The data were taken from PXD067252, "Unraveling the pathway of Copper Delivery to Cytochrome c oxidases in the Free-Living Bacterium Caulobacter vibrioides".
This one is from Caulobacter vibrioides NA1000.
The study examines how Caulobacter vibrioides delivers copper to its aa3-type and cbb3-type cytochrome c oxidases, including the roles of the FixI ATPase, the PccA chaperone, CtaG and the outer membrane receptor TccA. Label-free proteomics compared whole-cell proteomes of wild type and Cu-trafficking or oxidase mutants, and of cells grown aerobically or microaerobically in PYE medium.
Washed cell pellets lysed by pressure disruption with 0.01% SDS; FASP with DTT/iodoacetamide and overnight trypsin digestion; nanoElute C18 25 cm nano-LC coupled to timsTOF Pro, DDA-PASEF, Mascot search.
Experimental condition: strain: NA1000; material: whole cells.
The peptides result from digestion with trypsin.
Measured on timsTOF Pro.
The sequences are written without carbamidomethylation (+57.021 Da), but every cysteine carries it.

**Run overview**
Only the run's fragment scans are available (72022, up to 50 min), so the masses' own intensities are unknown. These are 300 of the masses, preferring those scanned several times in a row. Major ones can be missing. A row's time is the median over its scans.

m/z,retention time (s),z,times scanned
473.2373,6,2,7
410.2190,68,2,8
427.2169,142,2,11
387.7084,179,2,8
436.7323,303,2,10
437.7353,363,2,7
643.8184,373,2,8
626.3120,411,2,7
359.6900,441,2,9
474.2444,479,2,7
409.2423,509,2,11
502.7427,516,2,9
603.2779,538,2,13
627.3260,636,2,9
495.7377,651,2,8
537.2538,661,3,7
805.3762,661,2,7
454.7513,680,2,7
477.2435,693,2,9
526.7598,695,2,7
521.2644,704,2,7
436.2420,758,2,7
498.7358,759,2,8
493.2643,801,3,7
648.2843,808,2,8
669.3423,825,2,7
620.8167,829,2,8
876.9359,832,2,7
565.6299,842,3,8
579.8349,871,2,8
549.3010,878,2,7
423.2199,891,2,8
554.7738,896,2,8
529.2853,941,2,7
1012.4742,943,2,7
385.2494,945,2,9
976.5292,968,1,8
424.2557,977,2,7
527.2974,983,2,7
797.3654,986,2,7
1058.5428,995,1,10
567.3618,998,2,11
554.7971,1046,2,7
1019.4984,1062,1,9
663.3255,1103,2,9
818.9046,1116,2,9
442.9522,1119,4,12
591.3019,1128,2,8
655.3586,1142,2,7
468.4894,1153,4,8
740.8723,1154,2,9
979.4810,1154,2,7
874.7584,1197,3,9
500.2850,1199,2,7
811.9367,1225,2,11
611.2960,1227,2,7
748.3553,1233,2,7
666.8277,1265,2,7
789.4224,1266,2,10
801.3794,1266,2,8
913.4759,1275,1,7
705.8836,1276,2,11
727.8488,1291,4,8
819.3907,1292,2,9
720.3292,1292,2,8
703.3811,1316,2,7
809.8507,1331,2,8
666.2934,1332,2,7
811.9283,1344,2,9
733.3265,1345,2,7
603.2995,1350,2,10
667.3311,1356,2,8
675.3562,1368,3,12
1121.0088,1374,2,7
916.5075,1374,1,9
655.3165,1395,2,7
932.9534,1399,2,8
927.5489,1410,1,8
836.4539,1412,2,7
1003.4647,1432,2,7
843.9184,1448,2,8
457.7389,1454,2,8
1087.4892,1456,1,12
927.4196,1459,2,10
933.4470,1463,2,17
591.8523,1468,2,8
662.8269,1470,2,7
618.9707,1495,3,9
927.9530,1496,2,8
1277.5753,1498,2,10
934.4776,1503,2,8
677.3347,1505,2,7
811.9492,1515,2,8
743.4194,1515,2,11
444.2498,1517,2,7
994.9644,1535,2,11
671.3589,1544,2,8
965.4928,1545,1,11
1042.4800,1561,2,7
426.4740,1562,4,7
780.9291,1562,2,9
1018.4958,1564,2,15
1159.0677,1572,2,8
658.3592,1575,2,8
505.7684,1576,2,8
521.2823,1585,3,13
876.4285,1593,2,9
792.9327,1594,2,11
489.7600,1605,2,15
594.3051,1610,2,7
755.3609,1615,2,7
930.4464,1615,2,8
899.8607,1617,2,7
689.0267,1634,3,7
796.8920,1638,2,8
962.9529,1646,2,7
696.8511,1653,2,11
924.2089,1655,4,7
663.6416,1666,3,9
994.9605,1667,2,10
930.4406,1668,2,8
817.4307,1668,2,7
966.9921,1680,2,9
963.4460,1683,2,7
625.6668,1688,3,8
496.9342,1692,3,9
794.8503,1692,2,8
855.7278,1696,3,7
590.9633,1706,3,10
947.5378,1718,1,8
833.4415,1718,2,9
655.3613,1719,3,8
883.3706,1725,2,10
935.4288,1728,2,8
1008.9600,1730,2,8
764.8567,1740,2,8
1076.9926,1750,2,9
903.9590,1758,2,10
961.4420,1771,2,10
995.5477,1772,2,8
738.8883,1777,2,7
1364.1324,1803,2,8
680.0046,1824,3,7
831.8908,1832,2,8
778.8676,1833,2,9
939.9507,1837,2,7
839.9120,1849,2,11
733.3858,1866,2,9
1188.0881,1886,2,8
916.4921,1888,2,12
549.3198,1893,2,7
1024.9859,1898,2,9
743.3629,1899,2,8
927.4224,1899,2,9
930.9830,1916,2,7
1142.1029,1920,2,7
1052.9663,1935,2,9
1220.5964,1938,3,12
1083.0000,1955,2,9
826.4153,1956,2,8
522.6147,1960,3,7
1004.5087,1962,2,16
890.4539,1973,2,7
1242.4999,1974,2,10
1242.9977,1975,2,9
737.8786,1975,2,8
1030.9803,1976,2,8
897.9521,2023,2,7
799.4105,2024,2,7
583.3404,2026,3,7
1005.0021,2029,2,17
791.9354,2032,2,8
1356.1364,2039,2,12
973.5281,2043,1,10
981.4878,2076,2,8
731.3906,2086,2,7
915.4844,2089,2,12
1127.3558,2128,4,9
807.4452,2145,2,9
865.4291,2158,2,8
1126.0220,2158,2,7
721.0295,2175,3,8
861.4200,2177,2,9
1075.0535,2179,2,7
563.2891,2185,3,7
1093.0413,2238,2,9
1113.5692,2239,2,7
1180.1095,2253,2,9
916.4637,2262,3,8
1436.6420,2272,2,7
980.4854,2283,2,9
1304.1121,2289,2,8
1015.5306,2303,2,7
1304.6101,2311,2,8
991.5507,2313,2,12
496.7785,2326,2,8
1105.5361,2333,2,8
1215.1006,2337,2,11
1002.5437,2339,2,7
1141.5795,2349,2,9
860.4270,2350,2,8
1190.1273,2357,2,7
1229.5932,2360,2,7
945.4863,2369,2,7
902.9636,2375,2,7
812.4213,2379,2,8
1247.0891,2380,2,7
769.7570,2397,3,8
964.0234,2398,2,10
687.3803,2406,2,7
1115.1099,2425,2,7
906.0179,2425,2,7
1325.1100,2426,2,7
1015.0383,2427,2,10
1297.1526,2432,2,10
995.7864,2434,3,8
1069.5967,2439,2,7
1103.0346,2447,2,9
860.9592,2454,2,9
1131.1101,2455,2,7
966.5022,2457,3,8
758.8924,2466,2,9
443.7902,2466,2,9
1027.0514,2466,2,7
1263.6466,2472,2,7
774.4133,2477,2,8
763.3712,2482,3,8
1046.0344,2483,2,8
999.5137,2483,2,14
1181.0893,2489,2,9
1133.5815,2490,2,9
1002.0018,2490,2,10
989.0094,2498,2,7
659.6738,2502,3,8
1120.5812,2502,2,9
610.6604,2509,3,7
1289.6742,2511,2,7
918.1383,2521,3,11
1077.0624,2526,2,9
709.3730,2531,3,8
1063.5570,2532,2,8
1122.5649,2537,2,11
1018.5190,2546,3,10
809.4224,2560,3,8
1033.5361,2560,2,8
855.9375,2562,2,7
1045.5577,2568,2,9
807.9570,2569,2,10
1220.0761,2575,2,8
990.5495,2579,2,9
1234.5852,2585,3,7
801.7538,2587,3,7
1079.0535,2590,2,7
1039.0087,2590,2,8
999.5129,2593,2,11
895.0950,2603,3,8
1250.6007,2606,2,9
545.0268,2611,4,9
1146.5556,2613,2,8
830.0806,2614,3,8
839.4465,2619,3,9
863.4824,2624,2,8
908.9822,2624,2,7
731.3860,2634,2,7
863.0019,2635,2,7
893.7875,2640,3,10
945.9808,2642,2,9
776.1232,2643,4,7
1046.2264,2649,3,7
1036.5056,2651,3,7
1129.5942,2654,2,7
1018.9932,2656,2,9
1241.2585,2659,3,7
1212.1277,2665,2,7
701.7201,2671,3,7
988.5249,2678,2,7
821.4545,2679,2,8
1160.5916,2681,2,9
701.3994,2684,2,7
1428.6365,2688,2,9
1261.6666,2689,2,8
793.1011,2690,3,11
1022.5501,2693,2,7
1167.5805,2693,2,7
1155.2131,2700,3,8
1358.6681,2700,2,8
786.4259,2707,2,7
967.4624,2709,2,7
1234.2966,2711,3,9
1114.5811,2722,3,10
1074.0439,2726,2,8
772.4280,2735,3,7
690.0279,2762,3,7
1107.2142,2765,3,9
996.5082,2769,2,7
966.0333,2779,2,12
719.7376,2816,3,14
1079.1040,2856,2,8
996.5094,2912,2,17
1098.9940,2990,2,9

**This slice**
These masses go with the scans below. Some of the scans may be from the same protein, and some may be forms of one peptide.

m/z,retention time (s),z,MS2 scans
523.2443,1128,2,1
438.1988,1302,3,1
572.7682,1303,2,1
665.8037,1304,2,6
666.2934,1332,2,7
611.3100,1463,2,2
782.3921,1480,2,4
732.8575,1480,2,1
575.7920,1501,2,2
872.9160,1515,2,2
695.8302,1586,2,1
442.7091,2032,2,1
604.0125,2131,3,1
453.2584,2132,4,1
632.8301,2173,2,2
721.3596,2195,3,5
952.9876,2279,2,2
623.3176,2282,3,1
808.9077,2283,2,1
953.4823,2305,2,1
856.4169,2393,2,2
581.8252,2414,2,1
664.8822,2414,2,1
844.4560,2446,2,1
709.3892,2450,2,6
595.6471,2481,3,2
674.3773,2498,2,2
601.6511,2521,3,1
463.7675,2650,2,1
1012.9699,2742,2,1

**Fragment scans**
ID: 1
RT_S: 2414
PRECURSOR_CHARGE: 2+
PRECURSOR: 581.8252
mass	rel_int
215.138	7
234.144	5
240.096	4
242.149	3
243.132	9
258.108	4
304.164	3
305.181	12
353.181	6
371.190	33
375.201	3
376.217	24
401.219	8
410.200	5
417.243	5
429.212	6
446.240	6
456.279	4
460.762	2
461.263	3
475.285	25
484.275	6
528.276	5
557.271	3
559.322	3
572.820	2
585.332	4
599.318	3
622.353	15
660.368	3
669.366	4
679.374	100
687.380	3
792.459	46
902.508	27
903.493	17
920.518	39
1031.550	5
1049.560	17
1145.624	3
Peak assignments:
- y7, 679.374
- y8, 792.459
- y9, 920.518
- b3, 371.190
- y9-H2O, 902.508
- y5, 475.285
- y4, 376.217
- y10, 1049.560
- y9-NH3, 903.493
- y6, 622.353
- y3, 305.181
- b2, 243.132
- a2, 215.138
- b3-H2O, 353.181
- b4, 484.275
- int. QLGF, 446.240
- y10-H2O, 1031.550
- y2, 234.144
- a4, 456.279
- int. EQ-H2O, 240.096
- int. EQ, 258.108
- int. QL, 242.149
- int. GFV, 304.164
- y9 2+ isotope, 461.263
- int. GFVA, 375.201
- prec-H2O 2+, 572.820
- y9 2+, 460.762
First choice: IEQLGFVAASK
How sure: high

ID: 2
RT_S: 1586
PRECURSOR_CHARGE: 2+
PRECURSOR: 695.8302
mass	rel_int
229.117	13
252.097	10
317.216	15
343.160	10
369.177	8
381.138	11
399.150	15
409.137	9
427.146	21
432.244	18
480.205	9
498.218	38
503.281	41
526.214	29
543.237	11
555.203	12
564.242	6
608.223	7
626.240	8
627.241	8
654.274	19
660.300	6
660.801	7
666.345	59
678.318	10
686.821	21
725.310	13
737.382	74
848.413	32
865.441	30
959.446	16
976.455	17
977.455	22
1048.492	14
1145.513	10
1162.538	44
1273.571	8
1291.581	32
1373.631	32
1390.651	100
Peak assignments:
- prec, 1390.651
- y7, 737.382
- y6, 666.345
- y11, 1162.538
- y5, 503.281
- y12, 1291.581
- y8, 848.413
- b5-NH3, 526.214
- y9, 977.455
- prec-H2O 2+, 686.821
- b6, 654.274
- y4, 432.244
- y9-H2O, 959.446
- y3, 317.216
- y10, 1048.492
- b7, 725.310
- b2, 229.117
- b5, 543.237
- b3, 343.160
- y11-NH3, 1145.513
- y12-H2O, 1273.571
First choice: VENAEQ(-nh3)AYADAVK
How sure: low

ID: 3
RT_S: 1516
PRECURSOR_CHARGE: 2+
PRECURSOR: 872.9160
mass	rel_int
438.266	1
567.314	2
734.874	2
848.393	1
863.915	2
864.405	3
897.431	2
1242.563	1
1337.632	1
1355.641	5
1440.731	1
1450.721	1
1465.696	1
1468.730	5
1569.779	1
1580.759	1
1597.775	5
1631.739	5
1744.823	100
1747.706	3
Peak assignments:
- prec, 1744.823
- y14, 1631.739
- b12, 1355.641
- b14, 1597.775
- b13, 1468.730
- prec-NH3 2+, 864.405
- b5, 567.314
- b13 2+, 734.874
- b8, 897.431
- prec-H2O 2+, 863.915
- b12-H2O, 1337.632
- y7, 848.393
- b4, 438.266
- b13-H2O, 1450.721
- b14-NH3, 1580.759
- a13, 1440.731
- a14, 1569.779
First choice: IPLNESQDDKSQIEE
How sure: high

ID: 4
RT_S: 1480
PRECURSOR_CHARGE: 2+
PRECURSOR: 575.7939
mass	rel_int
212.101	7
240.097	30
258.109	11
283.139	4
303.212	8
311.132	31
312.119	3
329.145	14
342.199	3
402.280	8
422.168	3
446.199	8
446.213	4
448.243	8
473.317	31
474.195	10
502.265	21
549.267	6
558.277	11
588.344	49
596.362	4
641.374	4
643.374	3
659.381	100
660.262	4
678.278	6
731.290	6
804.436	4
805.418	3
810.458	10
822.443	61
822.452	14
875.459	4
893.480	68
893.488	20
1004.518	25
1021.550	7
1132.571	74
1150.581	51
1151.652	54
Peak assignments:
- y6, 659.381
- y8, 893.480
- y7, 822.443
- prec, 1150.581
- y5, 588.344
- b3-H2O, 311.132
- y4, 473.317
- b2-H2O, 240.097
- y9-NH3, 1004.518
- y9-H2O 2+, 502.265
- b3, 329.145
- b2, 258.109
- b4-H2O, 474.195
- y2, 303.212
- y3, 402.280
- y9, 1021.550
- b6, 678.278
- b7-H2O, 731.290
- y6-H2O, 641.374
- y7-H2O, 804.436
- y8-H2O, 875.459
- b6-H2O, 660.262
- b3-NH3, 312.119
- y7-NH3, 805.418
First choice: EQAYADAVKR
How sure: high

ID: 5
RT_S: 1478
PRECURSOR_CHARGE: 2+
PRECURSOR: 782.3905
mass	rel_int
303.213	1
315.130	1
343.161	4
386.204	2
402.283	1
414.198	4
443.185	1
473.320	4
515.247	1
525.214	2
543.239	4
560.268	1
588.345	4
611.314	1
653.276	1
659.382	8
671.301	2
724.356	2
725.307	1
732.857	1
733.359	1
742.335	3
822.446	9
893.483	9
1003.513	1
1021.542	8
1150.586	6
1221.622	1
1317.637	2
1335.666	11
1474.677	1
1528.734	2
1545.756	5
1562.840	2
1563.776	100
Compared with scan 4, the neutral mass is about 413.19 Da heavier. Recurring here: that scan's y2, y3, y4, y5, y6, y7, y8 and y9. Moved by the same mass: scan 4's b2 to 671.301 (b6 here), b3 to 742.335 (b7 here).
Peak assignments:
- prec, 1563.776
- y12, 1335.666
- y7, 822.446
- y8, 893.483
- y9, 1021.542
- y6, 659.382
- y10, 1150.586
- y4, 473.320
- b4, 414.198
- y5, 588.345
- b5, 543.239
- b3, 343.161
- b7, 742.335
- b6, 671.301
- a4, 386.204
- y13 2+ isotope, 733.359
- int. ENA, 315.130
- b7-NH3, 725.307
- a5, 515.247
- y11 2+, 611.314
- y13 2+, 732.857
- int. NAEQ, 443.185
- y3, 402.283
- y2, 303.213
- y11, 1221.622
First choice: VENAEQAYADAVKR
How sure: high

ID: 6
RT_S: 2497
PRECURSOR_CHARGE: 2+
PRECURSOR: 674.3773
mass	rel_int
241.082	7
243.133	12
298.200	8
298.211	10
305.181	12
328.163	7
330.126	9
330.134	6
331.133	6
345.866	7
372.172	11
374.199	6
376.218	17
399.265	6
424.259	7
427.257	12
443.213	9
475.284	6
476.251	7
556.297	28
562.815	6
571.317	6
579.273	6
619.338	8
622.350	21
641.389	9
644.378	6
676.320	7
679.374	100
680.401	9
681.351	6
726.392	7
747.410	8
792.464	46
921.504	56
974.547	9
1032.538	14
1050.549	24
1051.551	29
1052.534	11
Compared with scan 1, the neutral mass is about 185.10 Da heavier. Shared peaks include scan 1's y3, y4, y5, y6, y7 and y8. Moved by the same mass: that scan's b3 to 556.297 (b5 here).
Peak assignments:
- y7, 679.374
- y9, 921.504
- y8, 792.464
- y10 isotope, 1051.551
- b5, 556.297
- y10, 1050.549
- y6, 622.350
- y4, 376.218
- y10-H2O, 1032.538
- y3, 305.181
- b4, 427.257
- int. IE, 243.133
- b3, 298.211
- b7, 726.392
- y5, 475.284
First choice: ALIEQ(deam)LGFVAASK
How sure: high

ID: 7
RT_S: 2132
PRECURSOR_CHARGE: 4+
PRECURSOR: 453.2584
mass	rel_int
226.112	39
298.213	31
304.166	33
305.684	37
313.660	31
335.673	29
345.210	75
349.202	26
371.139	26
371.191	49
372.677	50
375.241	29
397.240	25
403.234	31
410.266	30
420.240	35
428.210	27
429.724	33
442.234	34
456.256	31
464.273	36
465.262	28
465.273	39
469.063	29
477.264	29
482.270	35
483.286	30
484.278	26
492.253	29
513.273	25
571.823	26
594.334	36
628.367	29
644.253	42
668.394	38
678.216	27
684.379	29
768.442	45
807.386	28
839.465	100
Peak assignments:
- y8, 839.465
- y3, 345.210
- int. IEQ, 371.191
- y7, 768.442
- b6, 668.394
- y5 2+, 305.684
- y8 2+, 420.240
- y4, 482.270
- int. GFV, 304.166
- b3, 298.213
- y12 2+, 628.367
- int. EQLG, 428.210
- y6 2+, 349.202
- int. LIEQ, 484.278
- y11 2+, 571.823
First choice: ALIEQLGFVAASKHPTK
How sure: high

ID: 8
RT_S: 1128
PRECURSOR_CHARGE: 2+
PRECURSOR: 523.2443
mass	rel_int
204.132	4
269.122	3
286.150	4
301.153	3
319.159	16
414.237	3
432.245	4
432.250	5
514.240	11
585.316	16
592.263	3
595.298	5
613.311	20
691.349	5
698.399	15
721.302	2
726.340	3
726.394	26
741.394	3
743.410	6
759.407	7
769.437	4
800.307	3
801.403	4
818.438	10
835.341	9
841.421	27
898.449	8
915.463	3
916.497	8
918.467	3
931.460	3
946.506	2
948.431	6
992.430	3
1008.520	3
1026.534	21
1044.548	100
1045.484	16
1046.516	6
Peak assignments:
- prec, 1045.484
- prec-H2O 2+, 514.240
- y7, 835.341
- y8, 948.431
- y5, 592.263
- y6, 721.302
First choice: PLNESQDDK
How sure: fairly high

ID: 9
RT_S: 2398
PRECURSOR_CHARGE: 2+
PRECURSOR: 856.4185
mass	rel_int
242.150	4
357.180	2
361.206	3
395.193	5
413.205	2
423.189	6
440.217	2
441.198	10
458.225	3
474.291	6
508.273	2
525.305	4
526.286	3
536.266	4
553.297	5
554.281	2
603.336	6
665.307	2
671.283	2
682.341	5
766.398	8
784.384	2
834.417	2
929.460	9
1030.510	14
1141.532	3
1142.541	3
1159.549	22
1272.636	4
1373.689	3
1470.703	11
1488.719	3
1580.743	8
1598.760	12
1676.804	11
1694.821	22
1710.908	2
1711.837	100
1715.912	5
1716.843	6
Peak assignments:
- prec, 1711.837
- y9, 1159.549
- y8, 1030.510
- y13, 1598.760
- y12, 1470.703
- int. DT(-h2o)IE, 441.198
- y7, 929.460
- y13-H2O, 1580.743
- y6, 766.398
- y5, 603.336
- b4-NH3, 423.189
- y4, 474.291
- b6, 682.341
- b5, 553.297
- b2, 242.150
- a5, 525.305
- y10, 1272.636
- b5-NH3, 536.266
- y9-H2O isotope, 1142.541
- y9-H2O, 1141.532
- y3, 361.206
- b6-NH3, 665.307
- b3, 357.180
- b4, 440.217
First choice: LQDT(-h2o)IETYYELVDK
How sure: low
Competing matches: LQD(-h2o)TIETYYELVDK [very low]

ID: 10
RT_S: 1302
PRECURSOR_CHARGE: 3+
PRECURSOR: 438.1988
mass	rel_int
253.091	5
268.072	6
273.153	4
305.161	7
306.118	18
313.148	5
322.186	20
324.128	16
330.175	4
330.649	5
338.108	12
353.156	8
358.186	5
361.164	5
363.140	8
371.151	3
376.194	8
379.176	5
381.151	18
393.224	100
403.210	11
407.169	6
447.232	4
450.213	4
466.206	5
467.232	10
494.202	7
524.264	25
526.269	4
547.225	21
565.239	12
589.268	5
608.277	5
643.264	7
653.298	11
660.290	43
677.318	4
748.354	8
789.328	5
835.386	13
Peak assignments: no assignments
First choice: no confident match

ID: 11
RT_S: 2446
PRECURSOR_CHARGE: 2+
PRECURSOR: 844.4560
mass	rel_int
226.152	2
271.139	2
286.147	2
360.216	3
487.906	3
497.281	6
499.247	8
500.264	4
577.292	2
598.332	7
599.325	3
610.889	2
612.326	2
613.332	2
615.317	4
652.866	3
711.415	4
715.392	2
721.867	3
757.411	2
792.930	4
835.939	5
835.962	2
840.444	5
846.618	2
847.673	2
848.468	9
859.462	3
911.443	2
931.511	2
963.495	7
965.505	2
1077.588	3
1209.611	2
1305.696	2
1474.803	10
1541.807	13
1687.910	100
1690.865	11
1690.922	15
Peak assignments:
- prec, 1687.910
- b14, 1541.807
- y13, 1474.803
- y7, 848.468
- b5, 499.247
- y5, 598.332
- y8, 963.495
- y4, 497.281
- prec-NH3 2+, 835.939
- b8, 840.444
- y6, 711.415
- b13 2+, 721.867
- b3, 271.139
- b6, 612.326
First choice: NVGLDLLDHLTHNVK
How sure: high

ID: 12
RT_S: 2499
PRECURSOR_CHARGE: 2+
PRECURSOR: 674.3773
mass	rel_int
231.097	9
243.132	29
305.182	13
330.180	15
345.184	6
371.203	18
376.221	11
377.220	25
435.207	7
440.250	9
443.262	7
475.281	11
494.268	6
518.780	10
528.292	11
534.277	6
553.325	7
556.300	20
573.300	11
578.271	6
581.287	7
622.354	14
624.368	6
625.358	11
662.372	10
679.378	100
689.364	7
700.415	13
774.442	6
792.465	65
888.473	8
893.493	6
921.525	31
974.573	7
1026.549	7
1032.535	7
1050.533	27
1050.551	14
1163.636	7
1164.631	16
The same precursor as scan 6 and at about the same time. Shared peaks include that scan's b5, y3, y4, y6, y7, y8 and y10.
Peak assignments:
- y7, 679.378
- y8, 792.465
- b5, 556.300
- y10, 1050.551
- y6, 622.354
- y3, 305.182
- y4, 376.221
- y11, 1163.636
- y10-H2O, 1032.535
- b10-NH3, 1026.549
First choice: ALIEQ(deam)LGFVAASK
How sure: high

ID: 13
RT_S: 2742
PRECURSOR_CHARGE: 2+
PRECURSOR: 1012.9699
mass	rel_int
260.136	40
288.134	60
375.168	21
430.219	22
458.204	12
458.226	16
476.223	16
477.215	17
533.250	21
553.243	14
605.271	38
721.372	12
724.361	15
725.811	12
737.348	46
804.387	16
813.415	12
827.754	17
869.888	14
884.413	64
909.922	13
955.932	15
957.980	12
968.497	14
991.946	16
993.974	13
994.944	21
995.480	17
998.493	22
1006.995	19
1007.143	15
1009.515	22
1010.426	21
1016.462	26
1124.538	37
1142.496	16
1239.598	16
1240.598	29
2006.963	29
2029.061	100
Peak assignments:
- y7, 884.413
- b2, 288.134
- y6, 737.348
- a2, 260.136
- b5-H2O, 605.271
- y4, 533.250
- b3, 375.168
- b8-H2O, 1010.426
- b4, 476.223
- y10, 1239.598
- int. FYNQ, 553.243
- b4-H2O, 458.204
First choice: TWSTFYNQIFGFEEQK
How sure: fairly high

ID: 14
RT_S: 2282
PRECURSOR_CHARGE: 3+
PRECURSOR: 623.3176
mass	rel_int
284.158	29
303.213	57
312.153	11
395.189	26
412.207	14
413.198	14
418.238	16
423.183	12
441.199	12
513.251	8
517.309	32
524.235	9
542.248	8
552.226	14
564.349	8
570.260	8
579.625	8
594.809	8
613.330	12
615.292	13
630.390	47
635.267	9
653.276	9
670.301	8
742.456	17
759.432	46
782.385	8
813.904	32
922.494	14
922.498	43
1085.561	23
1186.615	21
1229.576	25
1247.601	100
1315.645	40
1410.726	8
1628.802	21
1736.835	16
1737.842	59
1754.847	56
Peak assignments:
- y14-NH3, 1737.842
- y2, 303.213
- y14, 1754.847
- y5, 630.390
- y6, 759.432
- y7, 922.498
- y10, 1315.645
- y4, 517.309
- y13 2+, 813.904
- y8, 1085.561
- y9, 1186.615
- y3, 418.238
- y14-H2O, 1736.835
- b4-NH3, 423.183
- int. DT(-h2o)IE, 441.199
- int. DT(-h2o)I, 312.153
- y11-H2O, 1410.726
First choice: LQDT(-h2o)IETYYELVDKR
How sure: low
Competing matches: LQD(-h2o)TIETYYELVDKR [very low]; LQDTIE(-h2o)TYYELVDKR [very low]

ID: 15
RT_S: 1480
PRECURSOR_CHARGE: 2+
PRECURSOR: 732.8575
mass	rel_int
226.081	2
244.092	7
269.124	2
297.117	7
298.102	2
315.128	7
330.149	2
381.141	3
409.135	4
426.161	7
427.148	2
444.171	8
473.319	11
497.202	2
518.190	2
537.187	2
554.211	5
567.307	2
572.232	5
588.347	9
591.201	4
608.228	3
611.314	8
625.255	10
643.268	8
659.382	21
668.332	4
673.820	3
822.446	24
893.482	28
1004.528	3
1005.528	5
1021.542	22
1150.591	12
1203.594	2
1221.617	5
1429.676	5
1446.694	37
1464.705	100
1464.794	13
Compared with scan 5, the neutral mass is about 99.07 Da lighter. The peaks in common include that scan's y5, y6, y7, y8, y9, y10, y11 and y11 2+. Shifted by that mass: scan 5's b3 to 244.092 (b2 here), b4 to 315.128 (b3 here), b5 to 444.171 (b4 here), b6 to 572.232 (b5 here), b7 to 643.268 (b6 here).
Peak assignments:
- prec, 1464.705
- y8, 893.482
- y7, 822.446
- y9, 1021.542
- y6, 659.382
- y10, 1150.591
- y4, 473.319
- b6-H2O, 625.255
- y5, 588.347
- b6, 643.268
- b4, 444.171
- y11 2+, 611.314
- b4-H2O, 426.161
- b3-H2O, 297.117
- b2, 244.092
- b3, 315.128
- b5, 572.232
- y11, 1221.617
- y12 2+, 668.332
- b4-NH3, 427.148
- b3-NH3, 298.102
- b2-H2O, 226.081
First choice: ENAEQAYADAVKR
How sure: high

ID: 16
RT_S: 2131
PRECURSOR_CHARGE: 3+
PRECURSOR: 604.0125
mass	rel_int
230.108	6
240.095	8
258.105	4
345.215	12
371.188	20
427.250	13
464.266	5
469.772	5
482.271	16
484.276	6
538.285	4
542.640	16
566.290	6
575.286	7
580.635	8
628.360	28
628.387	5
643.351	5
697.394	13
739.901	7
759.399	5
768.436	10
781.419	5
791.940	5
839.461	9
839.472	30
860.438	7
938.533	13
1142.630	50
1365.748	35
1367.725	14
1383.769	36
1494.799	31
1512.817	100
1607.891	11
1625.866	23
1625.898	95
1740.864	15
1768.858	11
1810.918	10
The same neutral mass as scan 7, in a different charge state and at about the same time. The peaks in common include scan 7's y3, y4, y7, y8 and y12 2+.
Peak assignments:
- y14, 1512.817
- y15, 1625.898
- y11, 1142.630
- y13, 1383.769
- y13-H2O, 1365.748
- y14-H2O, 1494.799
- y8, 839.472
- y12 2+, 628.360
- y4, 482.271
- y15 3+, 542.640
- b4, 427.250
- y9, 938.533
- y6, 697.394
- y3, 345.215
- y15-H2O, 1607.891
- y7, 768.436
- int. EQ-H2O, 240.095
- int. LIEQ, 484.276
- y9 2+, 469.772
- y4-H2O, 464.266
- int. EQ, 258.105
- b5-NH3, 538.285
First choice: ALIEQLGFVAASKHPTK
How sure: high

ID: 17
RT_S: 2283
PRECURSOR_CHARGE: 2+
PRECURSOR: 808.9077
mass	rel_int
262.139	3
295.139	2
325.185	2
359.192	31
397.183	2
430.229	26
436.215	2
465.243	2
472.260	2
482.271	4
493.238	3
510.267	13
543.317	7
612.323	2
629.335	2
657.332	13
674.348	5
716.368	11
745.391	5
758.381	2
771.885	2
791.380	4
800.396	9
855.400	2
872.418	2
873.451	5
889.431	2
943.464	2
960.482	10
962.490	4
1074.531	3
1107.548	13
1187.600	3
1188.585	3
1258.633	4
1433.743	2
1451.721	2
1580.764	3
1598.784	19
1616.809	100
Peak assignments:
- prec, 1616.809
- y3, 359.192
- y4, 430.229
- y10, 1107.548
- b6, 510.267
- b7, 657.332
- y14 2+, 716.368
- y9, 960.482
- prec-NH3 2+, 800.396
- y5, 543.317
- y7, 745.391
- y6, 674.348
- y8, 873.451
- a6, 482.271
- b13, 1258.633
- b6-NH3, 493.238
- y2, 262.139
- int. AT(-h2o)GL, 325.185
- b10, 943.464
- b5, 397.183
- b9-NH3, 855.400
- y15-NH3 2+, 771.885
- b9, 872.418
- a7, 629.335
First choice: GQAT(-h2o)GLFSQAMIAPDK
How sure: fairly high

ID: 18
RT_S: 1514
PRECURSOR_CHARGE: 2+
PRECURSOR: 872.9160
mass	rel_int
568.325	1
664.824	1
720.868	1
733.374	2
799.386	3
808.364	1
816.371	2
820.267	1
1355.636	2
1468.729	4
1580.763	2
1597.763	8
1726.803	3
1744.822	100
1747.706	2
The same precursor as scan 3 and at about the same time. Shared peaks include scan 3's b12, b13 and b14.
Peak assignments:
- prec, 1744.822
- b14, 1597.763
- b13, 1468.729
- b14 2+, 799.386
- b12, 1355.636
- y14 2+, 816.371
- y6, 733.374
First choice: IPLNESQDDKSQIEE
How sure: fairly high

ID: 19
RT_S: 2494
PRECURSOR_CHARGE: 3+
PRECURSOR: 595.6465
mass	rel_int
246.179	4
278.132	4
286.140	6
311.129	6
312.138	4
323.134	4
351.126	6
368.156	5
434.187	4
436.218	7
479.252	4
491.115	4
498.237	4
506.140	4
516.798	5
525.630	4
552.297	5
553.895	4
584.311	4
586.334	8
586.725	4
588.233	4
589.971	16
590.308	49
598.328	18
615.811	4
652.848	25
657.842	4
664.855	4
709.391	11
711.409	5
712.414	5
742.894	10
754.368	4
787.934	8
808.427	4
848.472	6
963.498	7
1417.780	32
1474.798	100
Peak assignments:
- y13, 1474.798
- y12, 1417.780
- y11 2+, 652.848
- y5, 598.328
- prec-NH3 3+, 589.971
- y12 2+, 709.391
- y10-H2O 2+, 586.334
- y8, 963.498
- b4-NH3, 351.126
- y7, 848.472
- b3, 311.129
- int. GLD, 286.140
- b4, 368.156
- y6, 711.409
- y2, 246.179
First choice: N(-nh3)NVGLDLLDHLTHNVK
How sure: very low
Competing matches: NN(-nh3)VGLDLLDHLTHNVK [very low]

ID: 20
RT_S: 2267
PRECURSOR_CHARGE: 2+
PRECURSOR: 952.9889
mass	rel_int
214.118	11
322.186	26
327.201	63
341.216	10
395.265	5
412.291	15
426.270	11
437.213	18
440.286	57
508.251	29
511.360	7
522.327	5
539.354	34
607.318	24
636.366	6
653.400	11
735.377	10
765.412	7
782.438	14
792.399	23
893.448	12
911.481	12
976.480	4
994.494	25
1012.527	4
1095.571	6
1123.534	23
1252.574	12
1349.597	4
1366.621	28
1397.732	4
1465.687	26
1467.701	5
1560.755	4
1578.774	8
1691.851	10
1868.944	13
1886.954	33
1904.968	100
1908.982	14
Peak assignments:
- prec, 1904.968
- b3, 327.201
- b4, 440.286
- b5, 539.354
- y4, 508.251
- y12, 1366.621
- y13, 1465.687
- y2, 322.186
- y9, 994.494
- y5, 607.318
- y7, 792.399
- y10, 1123.534
- y3, 437.213
- a4, 412.291
- b7, 782.438
- y8, 893.448
- b8, 911.481
- y11, 1252.574
- b2, 214.118
- b6, 653.400
- int. NLI, 341.216
- y6, 735.377
- y15, 1691.851
- y14, 1578.774
- a5, 511.360
- b7-NH3, 765.412
- b6-NH3, 636.366
- b10-H2O, 1095.571
- b5-NH3, 522.327
- b9, 1012.527
- y14-H2O, 1560.755
- y12-NH3, 1349.597
- y9-H2O, 976.480
- b13, 1397.732
First choice: VNLIVNEETTGQVADFR
How sure: high

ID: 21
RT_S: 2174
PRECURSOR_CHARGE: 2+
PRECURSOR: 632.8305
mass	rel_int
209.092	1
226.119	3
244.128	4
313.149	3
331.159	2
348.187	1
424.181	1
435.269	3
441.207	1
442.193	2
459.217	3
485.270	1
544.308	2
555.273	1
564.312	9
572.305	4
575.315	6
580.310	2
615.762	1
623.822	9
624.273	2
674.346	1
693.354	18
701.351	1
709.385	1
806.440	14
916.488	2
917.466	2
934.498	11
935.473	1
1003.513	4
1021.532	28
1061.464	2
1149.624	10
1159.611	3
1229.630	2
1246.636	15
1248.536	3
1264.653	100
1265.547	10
Peak assignments:
- prec, 1264.653
- y8, 1021.532
- y5, 693.354
- y6, 806.440
- y7, 934.498
- y9, 1149.624
- prec-H2O 2+, 623.822
- y4, 564.312
- y9 2+, 575.315
- y8-H2O, 1003.513
- b5, 572.305
- b2, 244.128
- y3, 435.269
- b2-H2O, 226.119
- b4, 459.217
- b3-H2O, 313.149
- b3, 331.159
- a5, 544.308
- y7-H2O, 916.488
- y7-NH3, 917.466
- b4-NH3, 442.193
- b5-NH3, 555.273
- b6, 701.351
- b4-H2O, 441.207
First choice: DKSQIEEFIR
How sure: high

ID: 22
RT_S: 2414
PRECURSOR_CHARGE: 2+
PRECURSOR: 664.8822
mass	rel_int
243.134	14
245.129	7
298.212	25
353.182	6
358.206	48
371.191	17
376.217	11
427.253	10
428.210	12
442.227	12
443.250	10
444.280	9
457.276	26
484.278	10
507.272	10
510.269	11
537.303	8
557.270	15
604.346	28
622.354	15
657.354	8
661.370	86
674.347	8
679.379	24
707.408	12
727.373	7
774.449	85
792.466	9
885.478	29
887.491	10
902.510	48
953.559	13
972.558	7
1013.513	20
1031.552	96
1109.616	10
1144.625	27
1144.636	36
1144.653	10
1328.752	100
Against scan 6, this peptide measures about 18.99 Da lighter. Shared peaks include scan 6's b3 and b4. Shifted by that mass: that scan's y9 to 902.510, y10 to 1031.552.
Peak assignments:
- prec, 1328.752
- y10, 1031.552
- y7, 661.370
- y8, 774.449
- y9, 902.510
- y4, 358.206
- y11, 1144.636
- y9-NH3, 885.478
- y6, 604.346
- y5, 457.276
- b3, 298.212
- int. IEQ, 371.191
- int. IE, 243.134
- b7-H2O, 707.408
- int. EQLG, 428.210
- b4, 427.253
- y9-NH3 2+, 443.250
- y10-H2O 2+, 507.272
- int. LIEQ, 484.278
- b5-H2O, 537.303
- int. IEQ-H2O, 353.182
First choice: ALIEQLGFVAAS(-h2o)K
How sure: fairly high

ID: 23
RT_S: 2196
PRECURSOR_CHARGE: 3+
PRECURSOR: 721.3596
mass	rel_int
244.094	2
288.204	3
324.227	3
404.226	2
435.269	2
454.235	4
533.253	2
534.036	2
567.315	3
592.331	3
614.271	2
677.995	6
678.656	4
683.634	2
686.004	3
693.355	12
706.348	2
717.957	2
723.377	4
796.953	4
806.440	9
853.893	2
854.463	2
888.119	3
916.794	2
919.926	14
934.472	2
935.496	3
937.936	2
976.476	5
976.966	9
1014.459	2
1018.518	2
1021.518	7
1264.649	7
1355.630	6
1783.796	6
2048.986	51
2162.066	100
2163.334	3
Compared with scan 21, this peptide measures about 897.41 Da heavier. Recurring here: that scan's y3, y5, y6 and y8.
Peak assignments:
- prec, 2162.066
- y17, 2048.986
- y15 2+, 919.926
- y5, 693.355
- y6, 806.440
- y10, 1264.649
- y8, 1021.518
- y16 2+, 976.476
- b3, 324.227
- y2, 288.204
- b5, 567.315
- y14-H2O 2+, 853.893
- y3, 435.269
- b16 2+, 937.936
First choice: IPLNESQ(deam)DDKSQIEEFIR
How sure: medium
Competing matches: IPLN(deam)ESQDDKSQIEEFIR [very low]

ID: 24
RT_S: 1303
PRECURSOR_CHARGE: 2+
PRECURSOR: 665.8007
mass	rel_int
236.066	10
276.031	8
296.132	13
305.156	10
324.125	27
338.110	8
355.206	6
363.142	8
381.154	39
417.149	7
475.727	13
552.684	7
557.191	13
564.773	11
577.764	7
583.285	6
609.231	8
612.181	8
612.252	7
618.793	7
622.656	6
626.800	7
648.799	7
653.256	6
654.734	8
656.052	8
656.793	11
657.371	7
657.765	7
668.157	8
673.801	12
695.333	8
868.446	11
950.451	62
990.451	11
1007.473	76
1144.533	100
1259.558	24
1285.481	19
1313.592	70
Peak assignments:
- y11, 1144.533
- y10, 1007.473
- y9, 950.451
- b4, 381.154
- b3, 324.125
- y12, 1259.558
- y9 2+, 475.727
- a3, 296.132
- y10-NH3, 990.451
- prec-H2O 2+, 656.793
- y2-NH3, 305.156
- b4-H2O, 363.142
- y6, 695.333
First choice: ADHGPSANGMAFR
How sure: fairly high

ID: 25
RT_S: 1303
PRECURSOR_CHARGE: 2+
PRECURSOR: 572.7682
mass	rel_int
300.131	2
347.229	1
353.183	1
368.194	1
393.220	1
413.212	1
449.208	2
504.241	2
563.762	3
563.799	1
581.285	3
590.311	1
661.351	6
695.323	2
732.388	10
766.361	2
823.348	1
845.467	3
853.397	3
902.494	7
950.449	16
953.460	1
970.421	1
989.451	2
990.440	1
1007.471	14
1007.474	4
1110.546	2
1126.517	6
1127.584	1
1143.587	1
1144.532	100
Against scan 24, the neutral mass is about 186.07 Da lighter. Recurring here: scan 24's y6, y9 and y10.
Peak assignments:
- prec, 1144.532
- y9, 950.449
- y10, 1007.471
- y5, 581.285
- y8, 853.397
- prec-H2O 2+, 563.762
- y7, 766.361
- y10 2+, 504.241
- y6, 695.323
- y10-H2O, 989.451
- b9, 823.348
- y3, 393.220
- b10, 970.421
- y10-NH3, 990.440
First choice: HGPSANGMAFR
How sure: high

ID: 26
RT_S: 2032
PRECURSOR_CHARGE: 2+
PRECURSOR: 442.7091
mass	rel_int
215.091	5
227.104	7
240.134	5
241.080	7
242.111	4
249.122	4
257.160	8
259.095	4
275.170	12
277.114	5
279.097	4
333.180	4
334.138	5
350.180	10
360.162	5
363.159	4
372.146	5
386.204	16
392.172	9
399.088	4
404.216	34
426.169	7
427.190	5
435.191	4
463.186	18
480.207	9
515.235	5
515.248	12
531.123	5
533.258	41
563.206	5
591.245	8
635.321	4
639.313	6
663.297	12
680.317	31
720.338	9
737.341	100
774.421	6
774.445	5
Peak assignments:
- y6, 737.341
- y4, 533.258
- y3, 404.216
- y5, 680.317
- y3-H2O, 386.204
- y2, 275.170
- y5-NH3, 663.297
- y4-H2O, 515.248
- y2-H2O, 257.160
- int. GFE, 334.138
First choice: FGFEEQK
How sure: high

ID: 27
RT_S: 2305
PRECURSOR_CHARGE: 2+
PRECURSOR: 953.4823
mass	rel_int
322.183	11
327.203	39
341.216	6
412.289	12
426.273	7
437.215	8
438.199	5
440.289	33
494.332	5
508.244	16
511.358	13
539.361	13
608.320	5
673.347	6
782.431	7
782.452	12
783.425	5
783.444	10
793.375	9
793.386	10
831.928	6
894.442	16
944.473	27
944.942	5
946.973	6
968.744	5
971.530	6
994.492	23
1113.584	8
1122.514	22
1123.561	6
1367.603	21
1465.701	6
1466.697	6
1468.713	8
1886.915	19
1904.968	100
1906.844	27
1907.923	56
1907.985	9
Relative to scan 20, this peptide measures about 0.99 Da heavier. Shared peaks include that scan's b3, b4, b5, b7, y2, y3 and y4. Moved by the same mass: that scan's y7 to 793.386, y8 to 894.442, y12 to 1367.603, y13 to 1466.697.
Peak assignments:
- b3, 327.203
- b4, 440.289
- prec-H2O 2+, 944.473
- y12, 1367.603
- y4, 508.244
- y8, 894.442
- a5, 511.358
- b5, 539.361
- a4, 412.289
- y2, 322.183
- y7, 793.386
- b10, 1113.584
- y3, 437.215
- b7, 782.431
- int. NLI, 341.216
- y13, 1466.697
First choice: VNLIVNEETTGQ(deam)VADFR
How sure: fairly high

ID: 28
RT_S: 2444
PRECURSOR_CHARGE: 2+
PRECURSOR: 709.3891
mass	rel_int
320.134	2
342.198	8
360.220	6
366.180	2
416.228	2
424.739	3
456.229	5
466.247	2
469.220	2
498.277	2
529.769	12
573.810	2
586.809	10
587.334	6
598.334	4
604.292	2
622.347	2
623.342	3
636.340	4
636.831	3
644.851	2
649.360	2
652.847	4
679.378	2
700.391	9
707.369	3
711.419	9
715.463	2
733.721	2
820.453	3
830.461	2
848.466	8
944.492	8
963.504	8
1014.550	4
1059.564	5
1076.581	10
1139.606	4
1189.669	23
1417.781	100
Relative to scan 11, the neutral mass is about 270.13 Da lighter. Shared peaks include that scan's y5, y6, y7 and y8. Shifted by that mass, divided by the ion's charge: scan 11's b6 to 342.198 (b3 here), b13 2+ to 586.809 (b10 2+ here).
Peak assignments:
- prec, 1417.781
- y10, 1189.669
- b10 2+, 586.809
- y9, 1076.581
- prec-H2O 2+, 700.391
- y6, 711.419
- y8, 963.504
- y7, 848.466
- b3, 342.198
- y3, 360.220
- y9-NH3, 1059.564
- y5, 598.334
- y11 2+, 652.847
- b11 2+, 636.340
- y7 2+, 424.739
- b7, 820.453
- b6, 707.369
- a6, 679.378
- y7-H2O, 830.461
- y7-NH3 2+, 416.228
First choice: LDLLDHLTHNVK
How sure: high

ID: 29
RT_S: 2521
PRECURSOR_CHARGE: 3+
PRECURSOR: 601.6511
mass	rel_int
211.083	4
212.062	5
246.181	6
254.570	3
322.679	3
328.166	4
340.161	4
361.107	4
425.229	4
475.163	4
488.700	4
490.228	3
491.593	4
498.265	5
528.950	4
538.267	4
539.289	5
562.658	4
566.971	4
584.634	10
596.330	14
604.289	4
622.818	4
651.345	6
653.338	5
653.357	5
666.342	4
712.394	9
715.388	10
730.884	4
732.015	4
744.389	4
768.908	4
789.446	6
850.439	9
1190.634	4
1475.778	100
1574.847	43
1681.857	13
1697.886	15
Peak assignments:
- y13, 1475.778
- y14, 1574.847
- y6, 712.394
- y2, 246.181
- y9 2+, 539.289
- b5, 498.265
- b12 2+, 653.338
- b3, 328.166
- b2-H2O, 211.083
- y10, 1190.634
- y7 2+, 425.229
First choice: NNVGLDLLDHLTHN(deam)VK
How sure: fairly high

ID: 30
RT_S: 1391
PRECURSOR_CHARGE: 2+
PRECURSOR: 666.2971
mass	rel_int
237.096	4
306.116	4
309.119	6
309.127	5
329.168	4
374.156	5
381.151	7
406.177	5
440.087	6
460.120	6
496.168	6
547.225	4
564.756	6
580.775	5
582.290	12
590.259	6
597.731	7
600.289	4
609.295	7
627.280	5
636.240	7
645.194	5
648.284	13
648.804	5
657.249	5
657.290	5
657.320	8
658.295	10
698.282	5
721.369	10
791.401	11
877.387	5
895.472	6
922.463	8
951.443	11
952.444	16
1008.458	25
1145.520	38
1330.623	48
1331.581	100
Peak assignments:
- prec, 1331.581
- y11, 1145.520
- y10, 1008.458
- y9, 951.443
- b4, 381.151
- y11-NH3 2+, 564.756
- prec-H2O 2+, 657.290
- b3-H2O, 306.116
- b6-H2O, 547.225
First choice: ADHGPSAN(deam)GMAFR
How sure: very low

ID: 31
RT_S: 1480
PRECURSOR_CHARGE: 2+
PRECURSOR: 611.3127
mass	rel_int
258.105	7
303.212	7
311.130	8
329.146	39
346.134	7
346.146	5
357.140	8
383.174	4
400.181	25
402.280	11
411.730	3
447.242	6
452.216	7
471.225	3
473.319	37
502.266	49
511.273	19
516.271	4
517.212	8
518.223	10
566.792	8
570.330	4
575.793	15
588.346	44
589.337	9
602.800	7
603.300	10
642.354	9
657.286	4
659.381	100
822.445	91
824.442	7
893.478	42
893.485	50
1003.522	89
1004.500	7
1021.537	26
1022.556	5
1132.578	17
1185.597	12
Relative to scan 4, the neutral mass is about 71.04 Da heavier. Shared peaks include scan 4's y2, y3, y4, y5, y6, y7, y8 and y9. Moved by the same mass: that scan's b2 to 329.146 (b3 here), b3 to 400.181 (b4 here).
Peak assignments:
- y6, 659.381
- y7, 822.445
- y9-H2O, 1003.522
- y8, 893.485
- y9-H2O 2+, 502.266
- y5, 588.346
- b3, 329.146
- y4, 473.319
- y9, 1021.537
- b4, 400.181
- y9 2+, 511.273
- y10-H2O, 1132.578
- y10 2+, 575.793
- y3, 402.280
- y6-NH3, 642.354
- y10-H2O 2+, 566.792
- b3-H2O, 311.130
- y2, 303.212
- y9-NH3, 1004.500
- prec-NH3 2+, 602.800
- int. EQ, 258.105
- y8 2+, 447.242
- y5-H2O, 570.330
- y7 2+, 411.730
First choice: AEQAYADAVKR
How sure: high

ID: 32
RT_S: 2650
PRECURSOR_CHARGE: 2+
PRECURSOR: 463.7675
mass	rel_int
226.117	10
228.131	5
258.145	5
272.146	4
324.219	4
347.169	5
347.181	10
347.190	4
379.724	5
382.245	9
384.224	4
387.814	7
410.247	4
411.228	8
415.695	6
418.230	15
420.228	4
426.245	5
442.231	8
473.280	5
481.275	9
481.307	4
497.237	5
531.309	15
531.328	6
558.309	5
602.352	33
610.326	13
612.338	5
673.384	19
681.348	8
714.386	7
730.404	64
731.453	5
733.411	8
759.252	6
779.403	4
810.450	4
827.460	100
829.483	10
Peak assignments:
- y9, 827.460
- y8, 730.404
- y6, 602.352
- y7, 673.384
- y5, 531.309
- y4, 418.230
- int. PGA, 226.117
- int. PGAALA, 481.275
- y3, 347.190
First choice: VPGAALAEAK
How sure: high

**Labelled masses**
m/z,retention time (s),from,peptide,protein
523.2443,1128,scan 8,PLNESQDDK,4-hydroxyphenylpyruvate dioxygenase (A0A0H3CB33)
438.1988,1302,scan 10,unlabelled,-
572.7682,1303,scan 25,HGPSANGMAFR,4-hydroxyphenylpyruvate dioxygenase (A0A0H3CB33)
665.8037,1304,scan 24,ADHGPSANGMAFR,4-hydroxyphenylpyruvate dioxygenase (A0A0H3CB33)
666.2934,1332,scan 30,ADHGPSAN(deam)GMAFR (only a guess),"4-hydroxyphenylpyruvate dioxygenase (A0A0H3CB33), if the peptide is right"
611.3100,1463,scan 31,AEQAYADAVKR,4-hydroxyphenylpyruvate dioxygenase (A0A0H3CB33)
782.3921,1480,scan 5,VENAEQAYADAVKR,4-hydroxyphenylpyruvate dioxygenase (A0A0H3CB33)
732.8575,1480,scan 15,ENAEQAYADAVKR,4-hydroxyphenylpyruvate dioxygenase (A0A0H3CB33)
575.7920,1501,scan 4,EQAYADAVKR,4-hydroxyphenylpyruvate dioxygenase (A0A0H3CB33)
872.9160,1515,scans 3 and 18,IPLNESQDDKSQIEE,4-hydroxyphenylpyruvate dioxygenase (A0A0H3CB33)
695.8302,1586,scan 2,VENAEQ(-nh3)AYADAVK (uncertain),"4-hydroxyphenylpyruvate dioxygenase (A0A0H3CB33), if the peptide is right"
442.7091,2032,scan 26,FGFEEQK,4-hydroxyphenylpyruvate dioxygenase (A0A0H3CB33)
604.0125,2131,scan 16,ALIEQLGFVAASKHPTK,4-hydroxyphenylpyruvate dioxygenase (A0A0H3CB33)
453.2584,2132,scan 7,ALIEQLGFVAASKHPTK,4-hydroxyphenylpyruvate dioxygenase (A0A0H3CB33)
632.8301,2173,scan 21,DKSQIEEFIR,4-hydroxyphenylpyruvate dioxygenase (A0A0H3CB33)
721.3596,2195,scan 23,IPLNESQ(deam)DDKSQIEEFIR (site uncertain),4-hydroxyphenylpyruvate dioxygenase (A0A0H3CB33)
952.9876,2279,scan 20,VNLIVNEETTGQVADFR,4-hydroxyphenylpyruvate dioxygenase (A0A0H3CB33)
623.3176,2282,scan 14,LQDT(-h2o)IETYYELVDKR (site uncertain),4-hydroxyphenylpyruvate dioxygenase (A0A0H3CB33)
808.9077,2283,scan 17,GQAT(-h2o)GLFSQAMIAPDK,4-hydroxyphenylpyruvate dioxygenase (A0A0H3CB33)
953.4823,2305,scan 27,VNLIVNEETTGQ(deam)VADFR,4-hydroxyphenylpyruvate dioxygenase (A0A0H3CB33)
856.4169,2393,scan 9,LQDT(-h2o)IETYYELVDK (site uncertain),4-hydroxyphenylpyruvate dioxygenase (A0A0H3CB33)
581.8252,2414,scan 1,IEQLGFVAASK,4-hydroxyphenylpyruvate dioxygenase (A0A0H3CB33)
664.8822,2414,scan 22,ALIEQLGFVAAS(-h2o)K,4-hydroxyphenylpyruvate dioxygenase (A0A0H3CB33)
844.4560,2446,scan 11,NVGLDLLDHLTHNVK,4-hydroxyphenylpyruvate dioxygenase (A0A0H3CB33)
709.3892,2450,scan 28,LDLLDHLTHNVK,4-hydroxyphenylpyruvate dioxygenase (A0A0H3CB33)
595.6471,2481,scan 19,N(-nh3)NVGLDLLDHLTHNVK (only a guess),"4-hydroxyphenylpyruvate dioxygenase (A0A0H3CB33), if the peptide is right"
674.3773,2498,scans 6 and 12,ALIEQ(deam)LGFVAASK,4-hydroxyphenylpyruvate dioxygenase (A0A0H3CB33)
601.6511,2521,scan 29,NNVGLDLLDHLTHN(deam)VK,4-hydroxyphenylpyruvate dioxygenase (A0A0H3CB33)
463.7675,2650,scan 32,VPGAALAEAK,4-hydroxyphenylpyruvate dioxygenase (A0A0H3CB33)
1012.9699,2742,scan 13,TWSTFYNQIFGFEEQK,4-hydroxyphenylpyruvate dioxygenase (A0A0H3CB33)

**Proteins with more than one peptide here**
- Scans 1, 3, 4, 5, 6, 7, 8, 9, 11, 12, 13, 14, 15, 16, 17, 18, 20, 21, 22, 23, 24, 25, 26, 27, 28, 29, 31 and 32: 23 peptides of 4-hydroxyphenylpyruvate dioxygenase (CCNA_02616, A0A0H3CB33). These scans cover residues 30-46, 56-99, 145-170, 176-191, 197-212, 216-233 and 264-278 of its 357 residues. Scans 2, 19 and 30 may belong here too.